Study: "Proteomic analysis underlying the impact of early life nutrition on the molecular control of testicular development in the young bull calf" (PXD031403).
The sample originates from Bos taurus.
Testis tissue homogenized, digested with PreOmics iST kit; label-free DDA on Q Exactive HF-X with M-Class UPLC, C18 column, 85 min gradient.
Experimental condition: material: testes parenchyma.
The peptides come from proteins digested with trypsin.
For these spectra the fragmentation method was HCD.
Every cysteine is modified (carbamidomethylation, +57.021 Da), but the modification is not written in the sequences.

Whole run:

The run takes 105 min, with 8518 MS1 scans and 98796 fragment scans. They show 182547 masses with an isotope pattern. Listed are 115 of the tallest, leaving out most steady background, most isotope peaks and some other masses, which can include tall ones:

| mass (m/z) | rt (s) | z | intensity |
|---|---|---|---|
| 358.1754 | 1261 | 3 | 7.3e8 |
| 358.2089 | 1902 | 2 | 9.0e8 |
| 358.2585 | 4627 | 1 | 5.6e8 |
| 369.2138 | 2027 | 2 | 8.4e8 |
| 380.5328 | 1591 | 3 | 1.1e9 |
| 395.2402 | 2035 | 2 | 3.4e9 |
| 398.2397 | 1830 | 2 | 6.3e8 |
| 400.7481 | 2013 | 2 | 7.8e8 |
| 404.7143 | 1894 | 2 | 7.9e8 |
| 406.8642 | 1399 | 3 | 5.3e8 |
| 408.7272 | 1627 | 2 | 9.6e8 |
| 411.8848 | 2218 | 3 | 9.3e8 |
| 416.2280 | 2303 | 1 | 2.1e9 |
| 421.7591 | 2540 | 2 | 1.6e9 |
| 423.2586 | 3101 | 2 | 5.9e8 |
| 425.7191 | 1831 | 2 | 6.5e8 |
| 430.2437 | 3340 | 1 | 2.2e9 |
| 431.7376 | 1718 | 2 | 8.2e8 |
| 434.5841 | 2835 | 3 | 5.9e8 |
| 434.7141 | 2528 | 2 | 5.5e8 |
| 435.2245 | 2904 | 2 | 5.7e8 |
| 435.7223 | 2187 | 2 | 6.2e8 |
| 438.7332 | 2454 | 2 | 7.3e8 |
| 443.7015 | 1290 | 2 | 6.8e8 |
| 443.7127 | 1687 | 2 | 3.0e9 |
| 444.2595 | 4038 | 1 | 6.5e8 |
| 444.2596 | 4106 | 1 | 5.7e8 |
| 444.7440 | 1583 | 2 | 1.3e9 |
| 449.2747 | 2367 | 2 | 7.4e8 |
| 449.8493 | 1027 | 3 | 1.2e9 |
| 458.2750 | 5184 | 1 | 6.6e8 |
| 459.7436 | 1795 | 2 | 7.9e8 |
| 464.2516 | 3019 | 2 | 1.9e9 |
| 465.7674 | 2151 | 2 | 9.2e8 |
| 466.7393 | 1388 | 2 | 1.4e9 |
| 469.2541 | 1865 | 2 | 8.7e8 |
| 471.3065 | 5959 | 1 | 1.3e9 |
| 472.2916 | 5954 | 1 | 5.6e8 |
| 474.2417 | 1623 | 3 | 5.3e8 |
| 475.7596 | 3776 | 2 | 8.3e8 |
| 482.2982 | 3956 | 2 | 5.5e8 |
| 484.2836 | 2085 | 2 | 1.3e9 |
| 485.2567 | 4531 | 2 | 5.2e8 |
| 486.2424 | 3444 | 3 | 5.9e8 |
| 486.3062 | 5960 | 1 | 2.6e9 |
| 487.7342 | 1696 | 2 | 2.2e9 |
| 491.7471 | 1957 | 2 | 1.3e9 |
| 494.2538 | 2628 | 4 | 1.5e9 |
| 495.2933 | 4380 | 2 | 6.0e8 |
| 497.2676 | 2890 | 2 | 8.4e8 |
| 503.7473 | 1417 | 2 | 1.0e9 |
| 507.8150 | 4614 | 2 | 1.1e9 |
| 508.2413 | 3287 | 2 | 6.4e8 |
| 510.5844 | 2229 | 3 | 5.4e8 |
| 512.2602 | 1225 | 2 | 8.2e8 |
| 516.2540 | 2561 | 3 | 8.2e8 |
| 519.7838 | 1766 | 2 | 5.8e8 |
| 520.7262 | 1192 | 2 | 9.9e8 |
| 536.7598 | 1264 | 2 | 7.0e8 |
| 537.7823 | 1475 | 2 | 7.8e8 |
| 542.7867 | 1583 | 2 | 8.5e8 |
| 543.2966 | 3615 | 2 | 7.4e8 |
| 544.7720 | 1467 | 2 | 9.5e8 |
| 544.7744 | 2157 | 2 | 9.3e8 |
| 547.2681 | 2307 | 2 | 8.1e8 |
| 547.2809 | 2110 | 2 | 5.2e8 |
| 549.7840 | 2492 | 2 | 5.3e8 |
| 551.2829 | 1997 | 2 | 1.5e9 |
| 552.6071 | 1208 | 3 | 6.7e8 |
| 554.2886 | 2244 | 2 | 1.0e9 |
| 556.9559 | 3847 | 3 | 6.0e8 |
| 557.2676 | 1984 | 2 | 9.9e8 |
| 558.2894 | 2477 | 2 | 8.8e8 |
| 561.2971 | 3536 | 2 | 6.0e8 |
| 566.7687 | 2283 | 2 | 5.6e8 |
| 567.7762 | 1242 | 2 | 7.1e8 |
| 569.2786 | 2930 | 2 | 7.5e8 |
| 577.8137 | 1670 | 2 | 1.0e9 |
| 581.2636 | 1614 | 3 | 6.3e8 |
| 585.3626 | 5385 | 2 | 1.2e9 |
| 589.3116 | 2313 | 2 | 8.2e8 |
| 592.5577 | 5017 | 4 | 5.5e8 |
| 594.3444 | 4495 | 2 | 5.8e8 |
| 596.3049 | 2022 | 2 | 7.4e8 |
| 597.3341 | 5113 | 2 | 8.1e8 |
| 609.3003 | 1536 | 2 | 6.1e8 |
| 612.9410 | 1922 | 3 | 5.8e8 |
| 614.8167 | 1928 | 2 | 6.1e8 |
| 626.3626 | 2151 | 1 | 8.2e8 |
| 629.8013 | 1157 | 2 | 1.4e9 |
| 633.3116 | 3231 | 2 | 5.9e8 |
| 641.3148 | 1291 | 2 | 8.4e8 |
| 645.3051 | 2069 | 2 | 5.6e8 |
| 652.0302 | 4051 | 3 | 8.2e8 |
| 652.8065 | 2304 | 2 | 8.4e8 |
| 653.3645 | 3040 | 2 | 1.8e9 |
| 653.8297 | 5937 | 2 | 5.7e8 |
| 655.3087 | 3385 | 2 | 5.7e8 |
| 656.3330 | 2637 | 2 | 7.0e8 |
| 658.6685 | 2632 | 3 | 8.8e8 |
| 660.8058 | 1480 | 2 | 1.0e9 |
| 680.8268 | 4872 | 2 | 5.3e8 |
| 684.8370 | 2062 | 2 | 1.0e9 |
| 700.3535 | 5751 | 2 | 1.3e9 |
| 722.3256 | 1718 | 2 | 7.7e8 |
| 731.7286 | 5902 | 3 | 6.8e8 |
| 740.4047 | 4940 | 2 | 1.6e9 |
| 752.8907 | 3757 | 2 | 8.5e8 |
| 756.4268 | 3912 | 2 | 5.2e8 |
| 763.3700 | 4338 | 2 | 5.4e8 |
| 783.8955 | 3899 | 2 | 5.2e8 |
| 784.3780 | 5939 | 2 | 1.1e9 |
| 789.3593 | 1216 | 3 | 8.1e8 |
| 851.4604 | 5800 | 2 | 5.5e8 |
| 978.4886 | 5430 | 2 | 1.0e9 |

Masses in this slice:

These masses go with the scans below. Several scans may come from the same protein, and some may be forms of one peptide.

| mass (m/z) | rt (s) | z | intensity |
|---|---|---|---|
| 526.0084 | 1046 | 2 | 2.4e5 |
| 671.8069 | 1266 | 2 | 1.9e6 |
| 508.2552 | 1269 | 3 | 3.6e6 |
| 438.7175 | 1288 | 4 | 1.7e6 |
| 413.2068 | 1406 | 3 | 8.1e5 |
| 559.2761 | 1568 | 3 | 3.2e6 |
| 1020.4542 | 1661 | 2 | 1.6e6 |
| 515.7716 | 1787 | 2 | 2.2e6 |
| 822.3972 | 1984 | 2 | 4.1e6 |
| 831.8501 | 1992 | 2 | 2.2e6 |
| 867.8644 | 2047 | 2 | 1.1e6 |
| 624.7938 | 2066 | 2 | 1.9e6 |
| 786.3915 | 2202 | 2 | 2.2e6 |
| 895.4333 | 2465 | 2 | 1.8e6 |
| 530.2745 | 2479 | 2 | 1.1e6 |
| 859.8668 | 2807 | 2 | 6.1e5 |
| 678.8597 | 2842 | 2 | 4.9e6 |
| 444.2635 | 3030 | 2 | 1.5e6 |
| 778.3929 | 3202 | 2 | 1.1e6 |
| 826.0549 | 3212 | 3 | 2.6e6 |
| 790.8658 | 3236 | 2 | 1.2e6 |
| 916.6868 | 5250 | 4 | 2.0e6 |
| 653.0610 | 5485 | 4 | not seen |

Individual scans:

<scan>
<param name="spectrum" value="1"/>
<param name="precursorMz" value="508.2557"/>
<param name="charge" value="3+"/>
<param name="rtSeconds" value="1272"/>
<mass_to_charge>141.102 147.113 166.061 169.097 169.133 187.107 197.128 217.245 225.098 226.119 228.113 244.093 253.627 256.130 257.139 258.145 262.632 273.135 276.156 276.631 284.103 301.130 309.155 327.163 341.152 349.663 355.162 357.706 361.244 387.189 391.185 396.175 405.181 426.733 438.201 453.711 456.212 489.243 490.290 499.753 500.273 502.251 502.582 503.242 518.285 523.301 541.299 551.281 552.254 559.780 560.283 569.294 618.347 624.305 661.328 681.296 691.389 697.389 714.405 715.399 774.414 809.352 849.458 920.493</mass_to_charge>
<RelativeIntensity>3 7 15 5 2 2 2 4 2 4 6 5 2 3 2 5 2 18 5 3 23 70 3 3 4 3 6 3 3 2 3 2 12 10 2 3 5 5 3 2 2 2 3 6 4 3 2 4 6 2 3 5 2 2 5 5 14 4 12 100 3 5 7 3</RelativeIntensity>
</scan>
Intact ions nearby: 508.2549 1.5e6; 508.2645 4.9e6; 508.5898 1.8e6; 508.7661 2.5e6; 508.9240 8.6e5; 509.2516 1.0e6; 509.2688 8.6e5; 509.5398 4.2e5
Interpreted peaks: y1 +K = 147.113, y2 +E = 276.156, y4 +LE = 518.285, y6 +PV = 714.405, y6++ = 357.706, b4 = 552.254, b4++ = 276.631, b5 +E = 681.296, b5++ = 341.152, b6 +Q = 809.352, b6++ = 405.181, b7++ +P = 453.711, b8++ +V = 503.242, b9++ +L = 559.780, b10++ +E = 624.305, y2-H2O = 258.145, y3-H2O = 387.189, y4-H2O = 500.273, b6-H2O++ = 396.175, precursor-H2O+++ = 502.251, precursor-NH3+++ = 502.582, int(EQP) = 355.162, b9++ iso1 = 560.283
Best match: EREHEQPVLEEK
Certainty: 0.99
Other candidates: none

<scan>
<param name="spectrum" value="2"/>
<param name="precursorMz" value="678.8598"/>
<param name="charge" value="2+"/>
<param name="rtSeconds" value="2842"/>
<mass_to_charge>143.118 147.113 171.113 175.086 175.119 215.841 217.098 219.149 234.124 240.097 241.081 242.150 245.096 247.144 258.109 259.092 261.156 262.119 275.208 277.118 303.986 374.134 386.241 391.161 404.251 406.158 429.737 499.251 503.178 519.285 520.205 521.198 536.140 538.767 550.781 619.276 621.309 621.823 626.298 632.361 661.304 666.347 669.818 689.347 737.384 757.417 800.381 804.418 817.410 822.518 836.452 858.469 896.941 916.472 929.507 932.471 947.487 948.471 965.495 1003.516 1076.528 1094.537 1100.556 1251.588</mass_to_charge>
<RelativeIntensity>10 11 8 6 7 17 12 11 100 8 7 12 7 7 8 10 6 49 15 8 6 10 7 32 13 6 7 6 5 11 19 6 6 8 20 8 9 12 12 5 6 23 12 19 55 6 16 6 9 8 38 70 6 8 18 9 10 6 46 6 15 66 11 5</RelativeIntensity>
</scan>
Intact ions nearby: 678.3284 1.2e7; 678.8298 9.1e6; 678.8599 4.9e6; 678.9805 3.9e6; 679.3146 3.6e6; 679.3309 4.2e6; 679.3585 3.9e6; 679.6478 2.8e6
Interpreted peaks: y1 +R = 175.119, y8 = 858.469, y8++ = 429.737, y9 +A = 929.507, b2 +GL = 171.113, b5 +EQA = 499.251, a2 = 143.118
Best match: GLEQAPEGTISVR
Certainty: 0.90
Other candidates: none
Likely co-fragmented peptide: NFEEVAFDEKK/2 at m/z 678.33, with y1 = 147.113, b2 = 262.119, y2 = 275.208, b3 = 391.161, y3 = 404.251, b4 = 520.205, b5 = 619.276, y5 = 666.347, y6 = 737.384, y7 = 836.452, y8 = 965.495, y9 = 1094.537

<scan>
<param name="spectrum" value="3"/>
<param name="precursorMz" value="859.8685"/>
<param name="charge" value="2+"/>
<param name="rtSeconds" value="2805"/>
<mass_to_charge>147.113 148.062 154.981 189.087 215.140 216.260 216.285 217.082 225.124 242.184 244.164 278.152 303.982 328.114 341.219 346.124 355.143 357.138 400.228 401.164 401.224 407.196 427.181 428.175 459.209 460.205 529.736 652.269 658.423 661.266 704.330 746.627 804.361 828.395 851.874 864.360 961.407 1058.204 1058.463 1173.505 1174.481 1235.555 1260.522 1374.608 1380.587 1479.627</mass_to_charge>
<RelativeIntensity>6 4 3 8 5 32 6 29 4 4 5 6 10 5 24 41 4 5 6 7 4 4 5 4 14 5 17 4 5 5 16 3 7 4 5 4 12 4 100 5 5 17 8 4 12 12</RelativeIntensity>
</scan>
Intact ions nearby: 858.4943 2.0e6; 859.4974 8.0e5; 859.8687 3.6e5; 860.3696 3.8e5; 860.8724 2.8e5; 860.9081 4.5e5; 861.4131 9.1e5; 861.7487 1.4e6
Interpreted peaks: y1 +K = 147.113, y2 +M = 278.152, y3 +E = 407.196, y6 +PAE = 704.330, y7 +C = 864.360, y8 +P = 961.407, y9 +P = 1058.463, y9++ = 529.736, y10 +D = 1173.505, y11 +S = 1260.522, b2 +SE = 217.082, b3 +E = 346.124, b4 +L = 459.209, b6 +SD = 661.266, b3-H2O = 328.114, a2 = 189.087, int(PPC) = 355.143, int(PAEE) = 427.181
Best match: SEELSDPPCPAEEMK
Certainty: 0.99
Other candidates: none

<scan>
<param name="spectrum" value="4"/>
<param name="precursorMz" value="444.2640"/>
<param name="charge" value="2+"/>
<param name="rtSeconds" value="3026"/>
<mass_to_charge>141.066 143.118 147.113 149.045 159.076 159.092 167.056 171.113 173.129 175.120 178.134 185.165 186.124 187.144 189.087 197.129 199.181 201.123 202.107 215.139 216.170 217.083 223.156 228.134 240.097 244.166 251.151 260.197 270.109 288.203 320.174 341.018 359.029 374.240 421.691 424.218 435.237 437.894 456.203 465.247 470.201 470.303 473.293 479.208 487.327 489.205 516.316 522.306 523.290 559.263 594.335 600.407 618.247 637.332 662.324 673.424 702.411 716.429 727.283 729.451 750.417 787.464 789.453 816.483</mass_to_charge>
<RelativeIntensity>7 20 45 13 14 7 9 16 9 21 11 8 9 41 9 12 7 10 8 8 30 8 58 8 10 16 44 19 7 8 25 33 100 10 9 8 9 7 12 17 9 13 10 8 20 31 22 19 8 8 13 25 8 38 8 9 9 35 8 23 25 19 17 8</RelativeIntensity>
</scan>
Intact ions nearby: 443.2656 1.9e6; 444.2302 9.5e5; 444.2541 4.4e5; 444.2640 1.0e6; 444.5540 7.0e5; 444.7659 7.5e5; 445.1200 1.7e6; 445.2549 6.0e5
Interpreted peaks: y1 +K = 147.113, y2 +L = 260.197, y3 +N = 374.240, y4 +L = 487.327, y4++ = 244.166, y5 +I = 600.407, y6 +E = 729.451, y7 +S = 816.483, b2 +AS = 159.076, y4-NH3 = 470.303, b2-H2O = 141.066, b3-H2O = 270.109
Best match: ASEILNLK
Certainty: 0.99
Other candidates: none

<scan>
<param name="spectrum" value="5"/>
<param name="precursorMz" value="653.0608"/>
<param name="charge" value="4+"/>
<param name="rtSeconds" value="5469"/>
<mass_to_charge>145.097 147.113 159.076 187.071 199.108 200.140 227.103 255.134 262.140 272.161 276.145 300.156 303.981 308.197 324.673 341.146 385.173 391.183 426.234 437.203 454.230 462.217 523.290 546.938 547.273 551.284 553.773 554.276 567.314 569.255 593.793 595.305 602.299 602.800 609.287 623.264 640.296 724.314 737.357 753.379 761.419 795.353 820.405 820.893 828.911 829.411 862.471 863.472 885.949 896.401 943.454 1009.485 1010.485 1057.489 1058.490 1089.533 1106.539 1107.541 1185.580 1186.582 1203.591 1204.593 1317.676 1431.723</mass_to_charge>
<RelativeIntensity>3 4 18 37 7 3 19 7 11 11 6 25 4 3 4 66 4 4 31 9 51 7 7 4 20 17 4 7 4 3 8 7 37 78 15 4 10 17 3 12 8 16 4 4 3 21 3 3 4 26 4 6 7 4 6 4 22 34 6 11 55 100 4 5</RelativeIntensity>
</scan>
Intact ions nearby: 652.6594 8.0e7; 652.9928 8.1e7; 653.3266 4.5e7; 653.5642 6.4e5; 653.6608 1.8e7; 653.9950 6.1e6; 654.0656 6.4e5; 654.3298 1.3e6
Interpreted peaks: y1 +K = 147.113, y2 +D = 262.140, y3 +E = 391.183, y4 +A = 462.217, y8 = 896.401, y9 +L = 1009.485, y10 +P = 1106.539, y10++ = 553.773, y10++ iso1 = 554.276, y9 iso1 = 1010.485, y10 iso1 = 1107.541
Best match: GKDAPSATMMSKPEAPLSSLM(+15.99)AEDK via the M+1 peak
Certainty: 0.80
Other candidates: another sequence or form 0.20

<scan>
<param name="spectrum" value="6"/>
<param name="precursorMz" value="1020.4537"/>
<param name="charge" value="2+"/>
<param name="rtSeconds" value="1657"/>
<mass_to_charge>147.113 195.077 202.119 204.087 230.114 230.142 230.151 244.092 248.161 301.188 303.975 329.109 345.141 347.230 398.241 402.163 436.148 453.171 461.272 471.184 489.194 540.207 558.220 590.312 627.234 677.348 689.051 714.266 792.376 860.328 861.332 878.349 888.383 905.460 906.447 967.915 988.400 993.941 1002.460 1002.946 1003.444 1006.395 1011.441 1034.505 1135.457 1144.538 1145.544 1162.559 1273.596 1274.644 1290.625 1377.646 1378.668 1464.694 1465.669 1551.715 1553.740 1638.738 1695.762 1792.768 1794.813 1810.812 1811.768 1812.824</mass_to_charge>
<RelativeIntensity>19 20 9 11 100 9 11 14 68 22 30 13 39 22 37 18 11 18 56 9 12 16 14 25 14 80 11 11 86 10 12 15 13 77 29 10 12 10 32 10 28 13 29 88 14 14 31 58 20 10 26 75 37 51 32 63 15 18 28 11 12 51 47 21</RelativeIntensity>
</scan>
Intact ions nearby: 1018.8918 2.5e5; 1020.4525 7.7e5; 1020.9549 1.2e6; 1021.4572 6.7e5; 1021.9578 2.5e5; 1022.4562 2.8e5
Interpreted peaks: y1 +K = 147.113, y2 +T = 248.161, y3 +V = 347.230, y4 +N = 461.272, y5 +E = 590.312, y6 +S = 677.348, y7 +D = 792.376, y8 +L = 905.460, y9 +E = 1034.505, y10 +Q = 1162.559, y11 +Q = 1290.625, y12 +S = 1377.646, y13 +S = 1464.694, y14 +S = 1551.715, y15 +S = 1638.738, y16 +G = 1695.762, y17 +D = 1810.812, b2 +TQ = 230.114, b3 +D = 345.141, b4 +G = 402.163, b5 +S = 489.194, b9 = 878.349, b10 +Q = 1006.395, b11 +E = 1135.457, b17 = 1792.768, y2-H2O = 230.151, y10-H2O = 1144.538, y10-NH3 = 1145.544, y11-NH3 = 1273.596, b5-H2O = 471.184, b6-H2O = 558.220, b9-H2O = 860.328, b9-NH3 = 861.332, b10-H2O = 988.400, a2 = 202.119, precursor-H2O++ = 1011.441, int(QD) = 244.092
Best match: TQDGSSSSQQELDSENVTK
Certainty: 0.99
Other candidates: none

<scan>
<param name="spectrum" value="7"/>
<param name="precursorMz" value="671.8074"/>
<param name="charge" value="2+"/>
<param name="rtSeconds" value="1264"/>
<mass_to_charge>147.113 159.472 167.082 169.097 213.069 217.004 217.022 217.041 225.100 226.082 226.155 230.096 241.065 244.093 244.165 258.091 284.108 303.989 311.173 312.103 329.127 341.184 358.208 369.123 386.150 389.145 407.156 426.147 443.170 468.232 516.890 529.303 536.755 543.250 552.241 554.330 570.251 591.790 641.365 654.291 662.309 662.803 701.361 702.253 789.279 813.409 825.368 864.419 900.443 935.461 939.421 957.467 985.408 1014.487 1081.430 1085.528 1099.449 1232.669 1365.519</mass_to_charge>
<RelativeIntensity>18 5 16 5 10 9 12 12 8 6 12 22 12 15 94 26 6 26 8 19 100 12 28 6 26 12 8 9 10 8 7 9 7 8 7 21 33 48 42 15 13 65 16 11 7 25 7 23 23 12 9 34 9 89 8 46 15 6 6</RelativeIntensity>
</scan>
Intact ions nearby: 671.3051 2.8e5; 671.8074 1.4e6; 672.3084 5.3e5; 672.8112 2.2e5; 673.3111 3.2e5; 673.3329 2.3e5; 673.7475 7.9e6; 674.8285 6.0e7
Interpreted peaks: y1 +K = 147.113, y2 +P = 244.165, y3 +N = 358.208, y5 +PV = 554.330, y6 +S = 641.365, y8 +GD = 813.409, y9 +S = 900.443, y10 +G = 957.467, y11 +G = 1014.487, y12 +A = 1085.528, y13++ +P = 591.790, b2 +CP = 258.091, b3 +A = 329.127, b4 +G = 386.150, b5 +G = 443.170, b8 +SGD = 702.253, b9 +S = 789.279, b11 +PV = 985.408, b12 +N = 1099.449, y2-H2O = 226.155, y3-NH3 = 341.184, b12-H2O = 1081.430, a2 = 230.096, precursor-H2O++ = 662.803, int(PA) = 169.097, int(PVN) = 311.173
Best match: CPAGGSGDSPVNPK
Certainty: 0.99
Other candidates: none

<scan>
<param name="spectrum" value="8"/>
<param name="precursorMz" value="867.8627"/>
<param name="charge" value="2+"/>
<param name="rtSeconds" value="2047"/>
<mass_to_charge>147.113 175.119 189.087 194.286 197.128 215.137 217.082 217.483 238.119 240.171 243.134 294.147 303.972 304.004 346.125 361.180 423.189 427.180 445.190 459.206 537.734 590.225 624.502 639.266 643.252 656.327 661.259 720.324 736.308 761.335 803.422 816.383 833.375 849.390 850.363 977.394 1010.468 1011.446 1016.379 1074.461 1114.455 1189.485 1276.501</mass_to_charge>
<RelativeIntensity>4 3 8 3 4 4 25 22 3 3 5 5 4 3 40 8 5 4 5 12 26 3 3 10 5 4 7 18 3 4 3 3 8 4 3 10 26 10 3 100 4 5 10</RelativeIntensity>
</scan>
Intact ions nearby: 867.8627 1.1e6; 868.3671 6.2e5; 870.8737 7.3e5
Compared with scan 3, the neutral mass is about 15.99 Da heavier. Recurring here: scan 3's b2, b3, b4, b6 and y1. Moved by the same mass: scan 3's y2 to 294.147, y3 to 423.189, y6 to 720.324, y8 to 977.394, y9 to 1074.461.
Interpreted peaks: y1 +K = 147.113, y2 +M(+15.99) = 294.147, y3 +E = 423.189, y6 +PAE = 720.324, y8 +PC = 977.394, y9 +P = 1074.461, y9++ = 537.734, y10 +D = 1189.485, y11 +S = 1276.501, b2 +SE = 217.082, b3 +E = 346.125, b4 +L = 459.206, b6 +SD = 661.259, y6-CH4SO = 656.327, b6-H2O = 643.252, a2 = 189.087, int(EL-CO) = 215.137, int(EL) = 243.134, int(PAEE) = 427.180, int(ELSD) = 445.190
Best match: SEELSDPPCPAEEM(+15.99)K
Certainty: 0.99
Other candidates: none

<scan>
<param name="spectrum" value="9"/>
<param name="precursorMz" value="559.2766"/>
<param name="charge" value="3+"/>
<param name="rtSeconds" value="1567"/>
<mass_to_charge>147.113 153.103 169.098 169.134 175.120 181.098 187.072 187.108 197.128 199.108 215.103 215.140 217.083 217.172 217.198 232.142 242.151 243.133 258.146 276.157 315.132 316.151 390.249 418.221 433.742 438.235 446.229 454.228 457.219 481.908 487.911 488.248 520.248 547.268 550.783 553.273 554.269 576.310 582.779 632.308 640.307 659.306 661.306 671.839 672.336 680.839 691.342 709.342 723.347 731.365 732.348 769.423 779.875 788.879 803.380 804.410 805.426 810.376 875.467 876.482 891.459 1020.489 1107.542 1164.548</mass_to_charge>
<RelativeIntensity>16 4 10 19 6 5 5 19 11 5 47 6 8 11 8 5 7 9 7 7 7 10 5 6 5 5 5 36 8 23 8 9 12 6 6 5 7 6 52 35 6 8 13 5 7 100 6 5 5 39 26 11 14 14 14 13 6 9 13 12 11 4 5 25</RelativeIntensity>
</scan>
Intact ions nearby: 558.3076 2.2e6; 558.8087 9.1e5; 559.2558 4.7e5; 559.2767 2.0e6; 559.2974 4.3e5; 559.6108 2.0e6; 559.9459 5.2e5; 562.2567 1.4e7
Interpreted peaks: y1 +K = 147.113, y2 +E = 276.157, y8 = 891.459, y8++ = 446.229, y9 +E = 1020.489, y10 +S = 1107.542, y10++ = 554.269, y11 +G = 1164.548, y11++ = 582.779, y12++ +V = 632.308, y13++ +P = 680.839, y13+++ = 454.228, y14++ +T = 731.365, y14+++ = 487.911, y15++ +D = 788.879, b2 +VD = 215.103, b3 +T = 316.151, y2-H2O = 258.146, y13-H2O++ = 671.839, y13-NH3++ = 672.336, y15-H2O++ = 779.875, a2 = 187.108, precursor-H2O+++ = 553.273, int(PV-CO) = 169.134, int(TP-H2O) = 181.098, int(PV) = 197.128, int(TP) = 199.108, int(DT) = 217.083, y14+++ iso1 = 488.248
Best match: VDTPVGSESGDRTVEK
Certainty: 0.99
Other candidates: none

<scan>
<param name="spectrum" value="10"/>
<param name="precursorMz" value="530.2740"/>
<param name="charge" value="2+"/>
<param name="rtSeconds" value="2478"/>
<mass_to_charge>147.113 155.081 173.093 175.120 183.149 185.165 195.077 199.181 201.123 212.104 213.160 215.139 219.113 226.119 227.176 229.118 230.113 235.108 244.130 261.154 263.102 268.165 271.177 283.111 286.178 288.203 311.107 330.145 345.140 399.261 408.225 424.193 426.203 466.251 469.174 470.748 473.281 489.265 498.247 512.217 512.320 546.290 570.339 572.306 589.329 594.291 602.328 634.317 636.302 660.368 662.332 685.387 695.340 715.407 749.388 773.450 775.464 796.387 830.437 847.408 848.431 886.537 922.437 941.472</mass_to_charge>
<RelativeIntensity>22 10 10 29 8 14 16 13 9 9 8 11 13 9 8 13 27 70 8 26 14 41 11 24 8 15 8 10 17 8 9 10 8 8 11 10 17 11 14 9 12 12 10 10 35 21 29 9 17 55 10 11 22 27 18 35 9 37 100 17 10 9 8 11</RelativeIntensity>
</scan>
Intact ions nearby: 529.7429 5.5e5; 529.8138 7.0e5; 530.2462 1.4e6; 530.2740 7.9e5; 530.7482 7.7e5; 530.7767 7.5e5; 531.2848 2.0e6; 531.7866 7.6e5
Interpreted peaks: y1 +R = 175.120, y2 +L = 288.203, y4 +NA = 473.281, y5 +E = 602.328, y6 +L = 715.407, y7 +D = 830.437, b2 +TQ = 230.113, b3 +D = 345.140, y2-NH3 = 271.177, y8-NH3 = 941.472, y8-H2O++ = 470.748, b2-H2O = 212.104
Best match: TQDLENALR
Certainty: 0.99
Other candidates: none
Likely co-fragmented peptide: ATILAGTANVK/2 at m/z 529.81, with y1 = 147.113, b2 = 173.093, b3 = 286.178, b4 = 399.261, y6 = 589.329, y7 = 660.368, y8 = 773.450, y9 = 886.537

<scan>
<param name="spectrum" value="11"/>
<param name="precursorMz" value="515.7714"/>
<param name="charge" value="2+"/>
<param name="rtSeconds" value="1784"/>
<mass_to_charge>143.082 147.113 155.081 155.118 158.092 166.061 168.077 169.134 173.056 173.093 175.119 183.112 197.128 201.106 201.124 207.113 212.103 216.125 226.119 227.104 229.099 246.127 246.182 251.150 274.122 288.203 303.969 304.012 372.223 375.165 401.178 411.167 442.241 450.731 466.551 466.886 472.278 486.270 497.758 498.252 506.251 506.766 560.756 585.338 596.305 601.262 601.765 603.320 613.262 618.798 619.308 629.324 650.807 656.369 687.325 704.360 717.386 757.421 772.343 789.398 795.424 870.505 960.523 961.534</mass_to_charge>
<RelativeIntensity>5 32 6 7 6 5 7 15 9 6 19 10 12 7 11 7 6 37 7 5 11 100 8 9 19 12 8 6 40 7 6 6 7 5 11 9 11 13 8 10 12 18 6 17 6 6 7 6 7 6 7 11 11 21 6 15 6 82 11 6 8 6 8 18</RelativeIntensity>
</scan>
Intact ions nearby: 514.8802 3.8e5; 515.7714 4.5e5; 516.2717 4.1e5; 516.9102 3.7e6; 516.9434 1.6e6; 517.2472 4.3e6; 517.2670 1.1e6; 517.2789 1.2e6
Interpreted peaks: y1 +K = 147.113, y4 +PGA = 372.223, y5 +N = 486.270, y6 +V = 585.338, y7 +A = 656.369, y8 +T = 757.421, y9 +L = 870.505, b2 +CL = 274.122, b3 +T = 375.165, y2-NH3 = 201.124, a2 = 246.127, precursor-H2O++ = 506.766, int(PG) = 155.081, int(TA) = 173.093, int(NP) = 212.103, int(PGA) = 226.119
Best match: CLTAVNPGAK
Certainty: 0.99
Other candidates: none

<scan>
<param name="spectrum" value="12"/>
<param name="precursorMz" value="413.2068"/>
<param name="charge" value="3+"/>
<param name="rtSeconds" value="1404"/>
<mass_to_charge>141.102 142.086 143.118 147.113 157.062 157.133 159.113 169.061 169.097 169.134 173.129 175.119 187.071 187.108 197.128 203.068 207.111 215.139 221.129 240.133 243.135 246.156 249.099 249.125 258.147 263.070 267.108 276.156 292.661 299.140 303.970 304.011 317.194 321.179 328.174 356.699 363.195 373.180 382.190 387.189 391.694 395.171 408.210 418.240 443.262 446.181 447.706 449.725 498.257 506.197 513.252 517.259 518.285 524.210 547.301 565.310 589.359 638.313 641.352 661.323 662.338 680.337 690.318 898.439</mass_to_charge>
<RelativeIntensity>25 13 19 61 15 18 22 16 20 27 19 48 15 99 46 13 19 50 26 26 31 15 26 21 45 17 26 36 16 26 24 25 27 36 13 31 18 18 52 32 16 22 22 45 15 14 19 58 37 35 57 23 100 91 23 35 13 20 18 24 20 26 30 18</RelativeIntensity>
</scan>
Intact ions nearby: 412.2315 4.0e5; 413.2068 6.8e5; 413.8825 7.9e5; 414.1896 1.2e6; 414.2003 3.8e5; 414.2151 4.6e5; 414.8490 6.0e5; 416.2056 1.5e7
Compared with scan 1, the neutral mass is about 285.15 Da lighter. Recurring here: that scan's y1, y2 and y4. Moved by the same mass: scan 1's b4 to 267.108 (b2 here), b6 to 524.210 (b4 here).
Interpreted peaks: y1 +K = 147.113, y2 +E = 276.156, y4 +LE = 518.285, b2 +EH = 267.108, b4 +EQ = 524.210, y2-H2O = 258.147, y3-H2O = 387.189, b2-H2O = 249.099, b4-H2O = 506.197, b7-H2O++ = 408.210
Best match: EHEQPVLEEK
Certainty: 0.99
Other candidates: none
Likely co-fragmented peptide: M(+15.99)DFTAAR/2 at m/z 414.19, with y1 = 175.119, y2 = 246.156, b2 = 263.070, y3 = 317.194, y4 = 418.240, y5 = 565.310, y6 = 680.337

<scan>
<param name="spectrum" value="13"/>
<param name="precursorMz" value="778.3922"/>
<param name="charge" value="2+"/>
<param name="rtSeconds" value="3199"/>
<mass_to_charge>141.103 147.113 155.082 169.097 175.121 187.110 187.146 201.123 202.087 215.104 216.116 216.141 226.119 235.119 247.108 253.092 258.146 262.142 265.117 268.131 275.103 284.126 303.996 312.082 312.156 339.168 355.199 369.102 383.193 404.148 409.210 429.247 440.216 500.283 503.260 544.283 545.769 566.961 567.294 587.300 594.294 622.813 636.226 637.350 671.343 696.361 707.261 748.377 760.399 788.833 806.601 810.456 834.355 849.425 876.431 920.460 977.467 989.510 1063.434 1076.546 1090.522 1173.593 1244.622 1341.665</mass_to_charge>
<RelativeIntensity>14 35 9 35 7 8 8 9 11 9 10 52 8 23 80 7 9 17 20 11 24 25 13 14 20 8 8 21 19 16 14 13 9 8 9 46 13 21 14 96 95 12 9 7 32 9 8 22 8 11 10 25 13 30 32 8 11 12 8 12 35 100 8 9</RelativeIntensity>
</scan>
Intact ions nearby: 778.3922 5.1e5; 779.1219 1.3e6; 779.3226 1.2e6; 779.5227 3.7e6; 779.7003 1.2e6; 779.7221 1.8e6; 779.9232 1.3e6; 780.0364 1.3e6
Interpreted peaks: y1 +K = 147.113, y4 +GPQ = 429.247, y5 +A = 500.283, y9 = 876.431, y10 +L = 989.510, y11 +S = 1076.546, y12 +P = 1173.593, y12++ = 587.300, y13 +A = 1244.622, y13++ = 622.813, y14 +P = 1341.665, y14++ = 671.343, b2 +VD = 215.104, b3 +P = 312.156, b4 +A = 383.193, y2-NH3 = 258.146, y3-NH3 = 355.199, a2 = 187.110, int(AGP) = 226.119, int(DPA) = 284.126
Best match: VDPAPSLGSMTAGPQK
Certainty: 0.99
Other candidates: none

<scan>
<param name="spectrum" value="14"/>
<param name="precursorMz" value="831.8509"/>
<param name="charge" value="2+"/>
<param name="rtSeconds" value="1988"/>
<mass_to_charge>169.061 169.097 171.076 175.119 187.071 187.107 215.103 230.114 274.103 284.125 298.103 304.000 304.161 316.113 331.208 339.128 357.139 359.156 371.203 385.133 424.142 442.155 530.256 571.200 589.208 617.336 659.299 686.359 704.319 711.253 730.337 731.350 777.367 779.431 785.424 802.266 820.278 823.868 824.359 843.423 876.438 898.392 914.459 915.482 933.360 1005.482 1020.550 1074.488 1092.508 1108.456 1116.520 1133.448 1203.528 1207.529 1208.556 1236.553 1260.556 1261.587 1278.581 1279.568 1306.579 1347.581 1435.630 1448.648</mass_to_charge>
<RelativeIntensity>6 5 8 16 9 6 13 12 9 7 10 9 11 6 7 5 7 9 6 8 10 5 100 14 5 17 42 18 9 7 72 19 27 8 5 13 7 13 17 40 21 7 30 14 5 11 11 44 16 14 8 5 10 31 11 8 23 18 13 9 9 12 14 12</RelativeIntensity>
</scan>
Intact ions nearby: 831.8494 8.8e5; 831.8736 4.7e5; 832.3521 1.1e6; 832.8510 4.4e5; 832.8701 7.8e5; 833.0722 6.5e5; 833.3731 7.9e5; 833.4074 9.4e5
Interpreted peaks: y1 +R = 175.119, y2 +E = 304.161, y4 +PE = 530.256, y5 +E = 659.299, y6 +A = 730.337, y7 +L = 843.423, y8 +A = 914.459, y9 +C = 1074.488, y10 +E = 1203.528, y11 +G = 1260.556, y12 +S = 1347.581, b2 +EG = 187.071, b3 +E = 316.113, b6 +SGE = 589.208, b8 +CA = 820.278, b9 +L = 933.360, b11 +AE = 1133.448, b2-H2O = 169.061, b3-H2O = 298.103, b4-H2O = 385.133, b5-H2O = 442.155, b6-H2O = 571.200, b8-H2O = 802.266, int(GES) = 274.103
Best match: EGESGECALAEPEER
Certainty: 0.99
Other candidates: none

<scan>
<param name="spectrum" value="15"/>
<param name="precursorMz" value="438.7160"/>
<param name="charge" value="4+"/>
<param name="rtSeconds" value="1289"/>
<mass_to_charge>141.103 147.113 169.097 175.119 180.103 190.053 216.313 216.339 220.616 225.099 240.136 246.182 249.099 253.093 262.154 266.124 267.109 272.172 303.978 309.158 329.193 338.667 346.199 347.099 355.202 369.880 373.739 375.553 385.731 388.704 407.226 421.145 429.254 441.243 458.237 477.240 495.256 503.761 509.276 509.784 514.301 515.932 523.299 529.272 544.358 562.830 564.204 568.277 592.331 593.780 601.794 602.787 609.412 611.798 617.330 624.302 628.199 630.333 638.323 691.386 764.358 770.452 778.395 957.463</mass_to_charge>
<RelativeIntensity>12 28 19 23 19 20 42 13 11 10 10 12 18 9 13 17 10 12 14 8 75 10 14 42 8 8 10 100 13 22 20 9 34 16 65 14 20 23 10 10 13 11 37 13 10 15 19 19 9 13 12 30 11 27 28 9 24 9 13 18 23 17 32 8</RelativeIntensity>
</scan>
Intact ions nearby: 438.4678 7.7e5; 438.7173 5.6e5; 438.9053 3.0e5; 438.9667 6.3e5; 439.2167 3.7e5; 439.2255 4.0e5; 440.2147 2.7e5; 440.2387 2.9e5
Interpreted peaks: y1 +R = 175.119, y2 +P = 272.172, y3 +G = 329.193, y4 +E = 458.237, y5 +A = 529.272, b3 +AGH = 266.124, b7 = 624.302, b10++ +RPE = 503.761, b11++ +E = 568.277, b12++ +S = 611.798, y4-H2O++ = 220.616, b12-H2O++ = 602.787
Best match: AGHSSALRPEESAEGPR via the M+1 peak
Certainty: 0.90
Other candidates: none

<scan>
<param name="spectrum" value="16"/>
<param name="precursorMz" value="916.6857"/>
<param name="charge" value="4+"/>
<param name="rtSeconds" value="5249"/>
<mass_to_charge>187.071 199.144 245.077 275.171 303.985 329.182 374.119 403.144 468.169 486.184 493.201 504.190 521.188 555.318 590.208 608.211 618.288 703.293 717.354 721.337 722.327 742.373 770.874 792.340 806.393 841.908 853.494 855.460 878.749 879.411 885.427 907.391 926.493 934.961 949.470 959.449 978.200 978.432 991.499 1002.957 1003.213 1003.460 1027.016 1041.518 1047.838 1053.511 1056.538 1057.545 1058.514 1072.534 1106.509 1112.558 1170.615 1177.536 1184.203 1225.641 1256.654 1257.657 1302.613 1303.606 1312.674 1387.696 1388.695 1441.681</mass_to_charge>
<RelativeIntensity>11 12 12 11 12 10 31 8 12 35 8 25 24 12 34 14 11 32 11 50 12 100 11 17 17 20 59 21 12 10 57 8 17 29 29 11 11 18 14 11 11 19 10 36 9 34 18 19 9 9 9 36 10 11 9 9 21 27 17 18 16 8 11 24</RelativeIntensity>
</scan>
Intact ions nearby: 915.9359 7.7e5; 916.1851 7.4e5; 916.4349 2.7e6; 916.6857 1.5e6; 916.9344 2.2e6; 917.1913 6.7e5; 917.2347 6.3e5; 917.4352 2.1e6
Interpreted peaks: y9 = 949.470, y13 = 1441.681, y13++ = 721.337, y14++ +V = 770.874, y15++ +A = 806.393, y16++ +A = 841.908, y17++ +S = 885.427, y18++ +V = 934.961, y19++ +L = 991.499, y20++ +A = 1027.016, y25++ = 1302.613, y31+++ = 1053.511, b2 +AD = 187.071, b4 +DT = 403.144, b5 +T = 504.190, b5-H2O = 486.184, int(VSAA) = 329.182, int(PEHE) = 493.201
Best match: ADDTTPSTGLVGDSYEALVSAAVPEHEPPHTSPGEK via the M+2 peak
Certainty: 0.90
Other candidates: none

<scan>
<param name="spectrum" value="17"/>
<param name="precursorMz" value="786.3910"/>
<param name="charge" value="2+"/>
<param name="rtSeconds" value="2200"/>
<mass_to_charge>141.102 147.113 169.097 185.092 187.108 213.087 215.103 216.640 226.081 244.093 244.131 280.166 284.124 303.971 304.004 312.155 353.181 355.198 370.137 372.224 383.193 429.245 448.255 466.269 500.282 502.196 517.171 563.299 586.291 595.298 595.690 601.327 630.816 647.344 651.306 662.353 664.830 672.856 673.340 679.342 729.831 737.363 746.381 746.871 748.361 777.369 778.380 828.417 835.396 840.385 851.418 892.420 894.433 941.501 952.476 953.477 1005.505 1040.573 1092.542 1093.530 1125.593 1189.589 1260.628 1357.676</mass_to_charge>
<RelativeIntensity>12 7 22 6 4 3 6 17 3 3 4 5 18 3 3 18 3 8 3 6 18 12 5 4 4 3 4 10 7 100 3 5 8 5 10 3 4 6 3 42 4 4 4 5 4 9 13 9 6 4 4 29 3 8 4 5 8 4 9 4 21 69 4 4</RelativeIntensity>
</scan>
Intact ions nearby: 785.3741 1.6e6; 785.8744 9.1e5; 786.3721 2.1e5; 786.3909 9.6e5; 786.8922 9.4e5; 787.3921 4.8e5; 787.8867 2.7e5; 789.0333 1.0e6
Against scan 13, this peptide measures about 16.00 Da heavier. Recurring here: scan 13's b2, b3, b4, y1, y4 and y5. Moved by the same mass, divided by the ion's charge: scan 13's y9 to 892.420, y10 to 1005.505, y11 to 1092.542, y12 to 1189.589, y12++ to 595.298.
Interpreted peaks: y1 +K = 147.113, y3 +PQ = 372.224, y4 +G = 429.245, y5 +A = 500.282, y6 +T = 601.327, y7 +M(+15.99) = 748.361, y8 +S = 835.396, y9 +G = 892.420, y10 +L = 1005.505, y11 +S = 1092.542, y12 +P = 1189.589, y12++ = 595.298, y13 +A = 1260.628, y13++ = 630.816, y14 +P = 1357.676, y14++ = 679.342, b2 +VD = 215.103, b3 +P = 312.155, b4 +A = 383.193, y3-NH3 = 355.198, y9-CH4SO = 828.417, y10-CH4SO = 941.501, y12-CH4SO = 1125.593, y12-CH4SO++ = 563.299, y12-H2O++ = 586.291, y14-CH4SO++ = 647.344, b7-H2O = 662.353, a2 = 187.108, int(PA-CO) = 141.102, int(PA) = 169.097, int(PS) = 185.092, int(DP) = 213.087, int(DPA) = 284.124, int(PAPS) = 353.181, int(PAPSL) = 466.269
Best match: VDPAPSLGSM(+15.99)TAGPQK
Certainty: 0.99
Other candidates: none

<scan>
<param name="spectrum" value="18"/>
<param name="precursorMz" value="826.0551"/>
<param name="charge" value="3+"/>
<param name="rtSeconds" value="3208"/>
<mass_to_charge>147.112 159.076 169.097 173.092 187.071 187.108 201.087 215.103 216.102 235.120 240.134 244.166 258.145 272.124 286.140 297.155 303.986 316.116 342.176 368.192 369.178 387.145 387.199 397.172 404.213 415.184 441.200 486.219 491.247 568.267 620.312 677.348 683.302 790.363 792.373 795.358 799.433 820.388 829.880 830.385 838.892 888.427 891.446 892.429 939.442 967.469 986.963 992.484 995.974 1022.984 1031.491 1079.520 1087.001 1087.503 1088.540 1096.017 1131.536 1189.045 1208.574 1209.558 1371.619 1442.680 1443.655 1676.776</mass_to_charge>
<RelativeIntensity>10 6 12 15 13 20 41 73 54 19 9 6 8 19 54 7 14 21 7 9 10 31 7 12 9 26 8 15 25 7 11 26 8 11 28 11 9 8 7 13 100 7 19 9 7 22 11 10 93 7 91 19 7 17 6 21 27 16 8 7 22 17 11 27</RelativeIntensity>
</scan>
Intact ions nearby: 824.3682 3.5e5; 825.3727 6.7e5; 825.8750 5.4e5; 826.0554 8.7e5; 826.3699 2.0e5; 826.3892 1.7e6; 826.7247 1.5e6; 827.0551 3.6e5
Interpreted peaks: y1 +K = 147.112, y4 +GAE = 404.213, y5 +S = 491.247, y7 +SV = 677.348, y8 +D = 792.373, y9 +V = 891.446, y10 +T = 992.484, y11 +S = 1079.520, y12 +E = 1208.574, y13 +Y = 1371.619, y14 +A = 1442.680, y15++ +H = 790.363, y16 +P = 1676.776, y16++ = 838.892, y17++ +V = 888.427, y19++ +GT = 967.469, y20++ +G = 995.974, y21++ +A = 1031.491, y22++ +E = 1096.017, y23++ +A = 1131.536, y24++ +D = 1189.045, b2 +VD = 215.103, b3 +A = 286.140, b4 +E = 415.184, b5 +A = 486.219, y16-H2O++ = 829.880, y16-NH3++ = 830.385, y20-H2O++ = 986.963, y21-NH3++ = 1022.984, y22-H2O++ = 1087.001, b4-H2O = 397.172, b8-H2O = 683.302, b12-H2O = 1087.503, a2 = 187.108, a3 = 258.145, precursor-NH3+++ = 820.388, int(GT) = 159.076, int(AE-CO) = 173.092, int(DA) = 187.071, int(AE) = 201.087, int(PH) = 235.120, int(AEA) = 272.124, int(DAE) = 316.116
Best match: VDAEAGGTVPHAYESTVDSVSGAEK
Certainty: 0.99
Other candidates: none

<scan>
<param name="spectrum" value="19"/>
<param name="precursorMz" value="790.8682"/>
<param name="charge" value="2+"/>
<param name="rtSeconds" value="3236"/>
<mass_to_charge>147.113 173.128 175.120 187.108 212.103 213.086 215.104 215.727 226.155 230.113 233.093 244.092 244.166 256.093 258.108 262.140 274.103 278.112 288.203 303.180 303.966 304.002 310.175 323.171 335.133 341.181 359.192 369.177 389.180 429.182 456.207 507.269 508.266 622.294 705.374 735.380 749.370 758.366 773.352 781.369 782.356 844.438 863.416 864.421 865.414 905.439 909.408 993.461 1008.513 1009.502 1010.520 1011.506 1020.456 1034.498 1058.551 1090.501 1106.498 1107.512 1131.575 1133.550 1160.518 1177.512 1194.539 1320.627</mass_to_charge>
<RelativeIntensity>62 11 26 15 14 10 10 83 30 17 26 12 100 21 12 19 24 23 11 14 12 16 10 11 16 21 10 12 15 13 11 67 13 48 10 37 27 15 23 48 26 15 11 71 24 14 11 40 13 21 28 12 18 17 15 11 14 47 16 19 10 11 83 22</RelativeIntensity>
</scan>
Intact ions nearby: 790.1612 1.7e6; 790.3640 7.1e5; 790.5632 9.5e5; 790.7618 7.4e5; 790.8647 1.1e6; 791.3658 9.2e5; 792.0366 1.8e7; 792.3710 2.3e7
Interpreted peaks: y1 +R = 175.120, y2 +Q = 303.180, y4 +GF = 507.269, y5 +D = 622.294, y6 +L = 735.380, y7 +E = 864.421, y8 +E = 993.461, y9 +N = 1107.512, y10 +S = 1194.539, b3 +EGS = 274.103, y10-NH3 = 1177.512, b3-H2O = 256.093, b4-H2O = 369.177, b5-H2O = 456.207, precursor-NH3++ = 782.356
Best match: EGSLSNEELDGFQR
Certainty: 0.90
Other candidates: none

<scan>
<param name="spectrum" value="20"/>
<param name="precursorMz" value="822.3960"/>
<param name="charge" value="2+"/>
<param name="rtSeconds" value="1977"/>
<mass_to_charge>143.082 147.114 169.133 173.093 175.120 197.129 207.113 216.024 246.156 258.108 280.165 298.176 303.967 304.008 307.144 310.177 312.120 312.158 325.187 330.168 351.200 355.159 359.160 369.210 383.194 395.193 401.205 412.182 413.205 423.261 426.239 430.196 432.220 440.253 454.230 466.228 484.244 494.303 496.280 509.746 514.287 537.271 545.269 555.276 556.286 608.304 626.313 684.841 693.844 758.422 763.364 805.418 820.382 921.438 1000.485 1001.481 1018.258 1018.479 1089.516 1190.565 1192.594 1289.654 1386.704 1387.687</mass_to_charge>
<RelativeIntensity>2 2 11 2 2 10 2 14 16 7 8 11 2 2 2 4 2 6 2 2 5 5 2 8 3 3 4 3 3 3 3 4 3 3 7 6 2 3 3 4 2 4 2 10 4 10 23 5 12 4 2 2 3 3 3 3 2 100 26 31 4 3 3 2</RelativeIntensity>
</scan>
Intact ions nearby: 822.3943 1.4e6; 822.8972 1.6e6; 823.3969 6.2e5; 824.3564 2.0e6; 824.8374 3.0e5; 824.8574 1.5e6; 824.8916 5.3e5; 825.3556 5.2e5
Interpreted peaks: y1 +R = 175.120, y2 +A = 246.156, y4 +AD = 432.220, y7 +TTE = 763.364, y8 +G = 820.382, y9 +T = 921.438, y10 +P = 1018.479, y10++ = 509.746, y11 +A = 1089.516, y11++ = 545.269, y12 +T = 1190.565, y13 +V = 1289.654, y14 +P = 1386.704, y14++ = 693.844, b2 +AA = 143.082, b3 +D = 258.108, b4 +P = 355.159, b5 +V = 454.230, b6 +T = 555.276, b7 +A = 626.313, y10-H2O = 1000.485, y14-H2O++ = 684.841, b6-H2O = 537.271, b7-H2O = 608.304, int(PV-CO) = 169.133, int(TA) = 173.093, int(PV) = 197.129, int(PVT-H2O) = 280.165, int(PVT) = 298.176, int(DPV) = 312.158, int(PVTA) = 369.210, int(ADPV) = 383.194, int(DPVT) = 413.205, y10-H2O iso1 = 1001.481
Best match: AADPVTAPTGTTEADAR
Certainty: 0.99
Other candidates: none

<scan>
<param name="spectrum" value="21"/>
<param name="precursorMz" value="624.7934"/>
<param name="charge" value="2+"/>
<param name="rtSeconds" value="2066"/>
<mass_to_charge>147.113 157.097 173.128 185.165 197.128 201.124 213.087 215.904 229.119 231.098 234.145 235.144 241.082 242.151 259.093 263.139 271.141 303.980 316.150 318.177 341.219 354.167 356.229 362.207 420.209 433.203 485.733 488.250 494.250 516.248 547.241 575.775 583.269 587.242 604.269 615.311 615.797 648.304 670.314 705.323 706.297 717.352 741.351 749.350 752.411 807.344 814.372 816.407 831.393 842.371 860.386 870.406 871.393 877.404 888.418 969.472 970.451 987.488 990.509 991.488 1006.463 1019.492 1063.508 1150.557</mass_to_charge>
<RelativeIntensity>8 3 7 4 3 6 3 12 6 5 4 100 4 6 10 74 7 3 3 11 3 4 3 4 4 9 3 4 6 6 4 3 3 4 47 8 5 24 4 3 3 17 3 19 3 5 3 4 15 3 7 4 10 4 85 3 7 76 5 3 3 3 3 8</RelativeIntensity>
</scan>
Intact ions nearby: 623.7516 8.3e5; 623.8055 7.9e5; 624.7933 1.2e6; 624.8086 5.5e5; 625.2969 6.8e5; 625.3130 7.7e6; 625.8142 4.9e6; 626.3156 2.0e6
Interpreted peaks: y1 +K = 147.113, y2 +S = 234.145, y4 +GE = 420.209, y6 +PM = 648.304, y7 +T = 749.350, y8 +Q = 877.404, b2 +EE = 259.093, y8-NH3 = 860.386, b2-H2O = 241.082, b3-H2O = 354.167, b5-H2O = 583.269, a2 = 231.098
Best match: EELQTPMGESK
Certainty: 0.90
Other candidates: none

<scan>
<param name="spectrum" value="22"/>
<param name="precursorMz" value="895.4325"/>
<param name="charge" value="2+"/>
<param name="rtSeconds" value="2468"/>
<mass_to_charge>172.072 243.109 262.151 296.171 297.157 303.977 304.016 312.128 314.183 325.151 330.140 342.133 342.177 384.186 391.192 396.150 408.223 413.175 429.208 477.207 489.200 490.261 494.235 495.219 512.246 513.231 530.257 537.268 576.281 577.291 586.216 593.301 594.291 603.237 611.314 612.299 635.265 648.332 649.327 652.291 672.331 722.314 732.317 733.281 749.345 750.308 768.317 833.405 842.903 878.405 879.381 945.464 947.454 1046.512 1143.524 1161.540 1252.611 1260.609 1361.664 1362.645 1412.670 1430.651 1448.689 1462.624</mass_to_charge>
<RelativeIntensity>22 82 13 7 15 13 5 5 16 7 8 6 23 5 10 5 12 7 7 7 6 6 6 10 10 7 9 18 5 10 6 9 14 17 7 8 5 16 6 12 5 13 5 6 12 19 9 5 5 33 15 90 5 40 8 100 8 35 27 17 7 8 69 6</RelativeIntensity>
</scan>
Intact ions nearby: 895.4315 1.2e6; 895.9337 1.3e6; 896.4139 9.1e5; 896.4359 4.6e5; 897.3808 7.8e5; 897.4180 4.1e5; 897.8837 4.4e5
Interpreted peaks: y2 +SR = 262.151, y3 +E = 391.192, y4 +V = 490.261, y5 +S = 577.291, y6 +A = 648.332, y9 +PAE = 945.464, y10 +T = 1046.512, y11 +D = 1161.540, y12 +V = 1260.609, y13 +T = 1361.664, y14 +S = 1448.689, b2 +GN = 172.072, b3 +A = 243.109, b4 +V = 342.177, b5 +S = 429.208, b6 +T = 530.257, y11-H2O = 1143.524, y13-H2O++ = 672.331, b4-NH3 = 325.151, b6-H2O = 512.246, b6-NH3 = 513.231, b7-H2O = 611.314, b7-NH3 = 612.299, a4 = 314.183
Best match: GNAVSTVDTPAEASVESR
Certainty: 0.99
Other candidates: none

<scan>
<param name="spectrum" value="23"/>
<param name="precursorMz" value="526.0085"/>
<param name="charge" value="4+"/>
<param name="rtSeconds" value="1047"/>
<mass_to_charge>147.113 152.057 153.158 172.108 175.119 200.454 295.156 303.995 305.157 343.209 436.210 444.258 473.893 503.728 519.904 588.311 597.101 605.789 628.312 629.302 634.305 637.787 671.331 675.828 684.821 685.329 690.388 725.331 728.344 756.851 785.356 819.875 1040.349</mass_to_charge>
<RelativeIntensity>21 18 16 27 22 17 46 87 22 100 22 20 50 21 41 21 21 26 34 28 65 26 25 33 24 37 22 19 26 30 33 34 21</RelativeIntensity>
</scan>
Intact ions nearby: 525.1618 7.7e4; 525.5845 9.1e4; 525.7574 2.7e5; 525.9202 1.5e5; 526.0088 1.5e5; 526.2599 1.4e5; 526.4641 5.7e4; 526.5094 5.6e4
Interpreted peaks: y1 +R = 175.119, y3 +PA = 343.209, y3++ = 172.108, y4 +T = 444.258, y6 +GS = 588.311, b5 = 628.312, b7+++ +ER = 305.157, b10++ +PEA = 605.789, b11++ +G = 634.305, b12++ +T = 684.821, b13++ +S = 728.344, b14++ +G = 756.851, b15++ +G = 785.356, b12-H2O++ = 675.828, b16-H2O++ = 819.875, b12++ iso1 = 685.329
Best match: VQREDERPEAGTSGGSTPAR via the M+1 peak
Certainty: 0.99
Other candidates: none

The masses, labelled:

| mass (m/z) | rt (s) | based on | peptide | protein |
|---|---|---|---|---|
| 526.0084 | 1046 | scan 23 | VQREDERPEAGTSGGSTPAR via the M+1 peak | BOD1L1 |
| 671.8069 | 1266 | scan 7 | CPAGGSGDSPVNPK | BOD1L1 |
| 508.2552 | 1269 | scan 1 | EREHEQPVLEEK | BOD1L1 |
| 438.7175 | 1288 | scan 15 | AGHSSALRPEESAEGPR via the M+1 peak | BOD1L1 |
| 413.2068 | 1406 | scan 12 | EHEQPVLEEK | BOD1L1 |
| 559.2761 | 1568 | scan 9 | VDTPVGSESGDRTVEK | BOD1L1 |
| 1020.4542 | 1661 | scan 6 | TQDGSSSSQQELDSENVTK | BOD1L1 |
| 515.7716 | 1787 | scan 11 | CLTAVNPGAK | BOD1L1 |
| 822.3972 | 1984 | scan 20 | AADPVTAPTGTTEADAR | BOD1L1 |
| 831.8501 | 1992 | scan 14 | EGESGECALAEPEER | BOD1L1 |
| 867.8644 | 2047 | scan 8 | SEELSDPPCPAEEM(+15.99)K | BOD1L1 |
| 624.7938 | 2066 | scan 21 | EELQTPMGESK | BOD1L1 |
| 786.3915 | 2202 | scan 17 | VDPAPSLGSM(+15.99)TAGPQK | BOD1L1 |
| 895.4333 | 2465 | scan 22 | GNAVSTVDTPAEASVESR | BOD1L1 |
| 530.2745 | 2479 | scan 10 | TQDLENALR | LZTS1 |
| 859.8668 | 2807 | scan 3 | SEELSDPPCPAEEMK | BOD1L1 |
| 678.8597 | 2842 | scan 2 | GLEQAPEGTISVR | BOD1L1 |
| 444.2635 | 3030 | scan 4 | ASEILNLK | LZTS1 |
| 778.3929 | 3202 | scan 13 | VDPAPSLGSMTAGPQK | BOD1L1 |
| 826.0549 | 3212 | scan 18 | VDAEAGGTVPHAYESTVDSVSGAEK | BOD1L1 |
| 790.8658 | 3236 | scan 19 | EGSLSNEELDGFQR | BOD1L1 |
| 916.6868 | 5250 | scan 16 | ADDTTPSTGLVGDSYEALVSAAVPEHEPPHTSPGEK via the M+2 peak | BOD1L1 |
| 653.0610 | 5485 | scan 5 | GKDAPSATMMSKPEAPLSSLM(+15.99)AEDK via the M+1 peak (uncertain) | BOD1L1, if the peptide is right |

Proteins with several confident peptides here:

- Scans 1, 2, 3, 6, 7, 8, 9, 11, 12, 13, 14, 15, 16, 17, 18, 19, 20, 21, 22 and 23: 18 peptides of Biorientation of chromosomes in cell division 1 like 1 (BOD1L1, A0AAA9T5M5). These scans cover residues 275-289, 1133-1151, 1161-1171, 1276-1291, 1344-1361, 1380-1395, 1604-1635, 1691-1704, 1908-1932, 1990-2025, 2088-2104, 2231-2242 and 2429-2485 of its 2982 residues. Scan 5 may belong here too.
- Scans 4 and 10: 2 peptides of Leucine zipper tumor suppressor 1 (LZTS1, E1BHA0). These scans cover residues 404-411 and 428-436 of its 595 residues.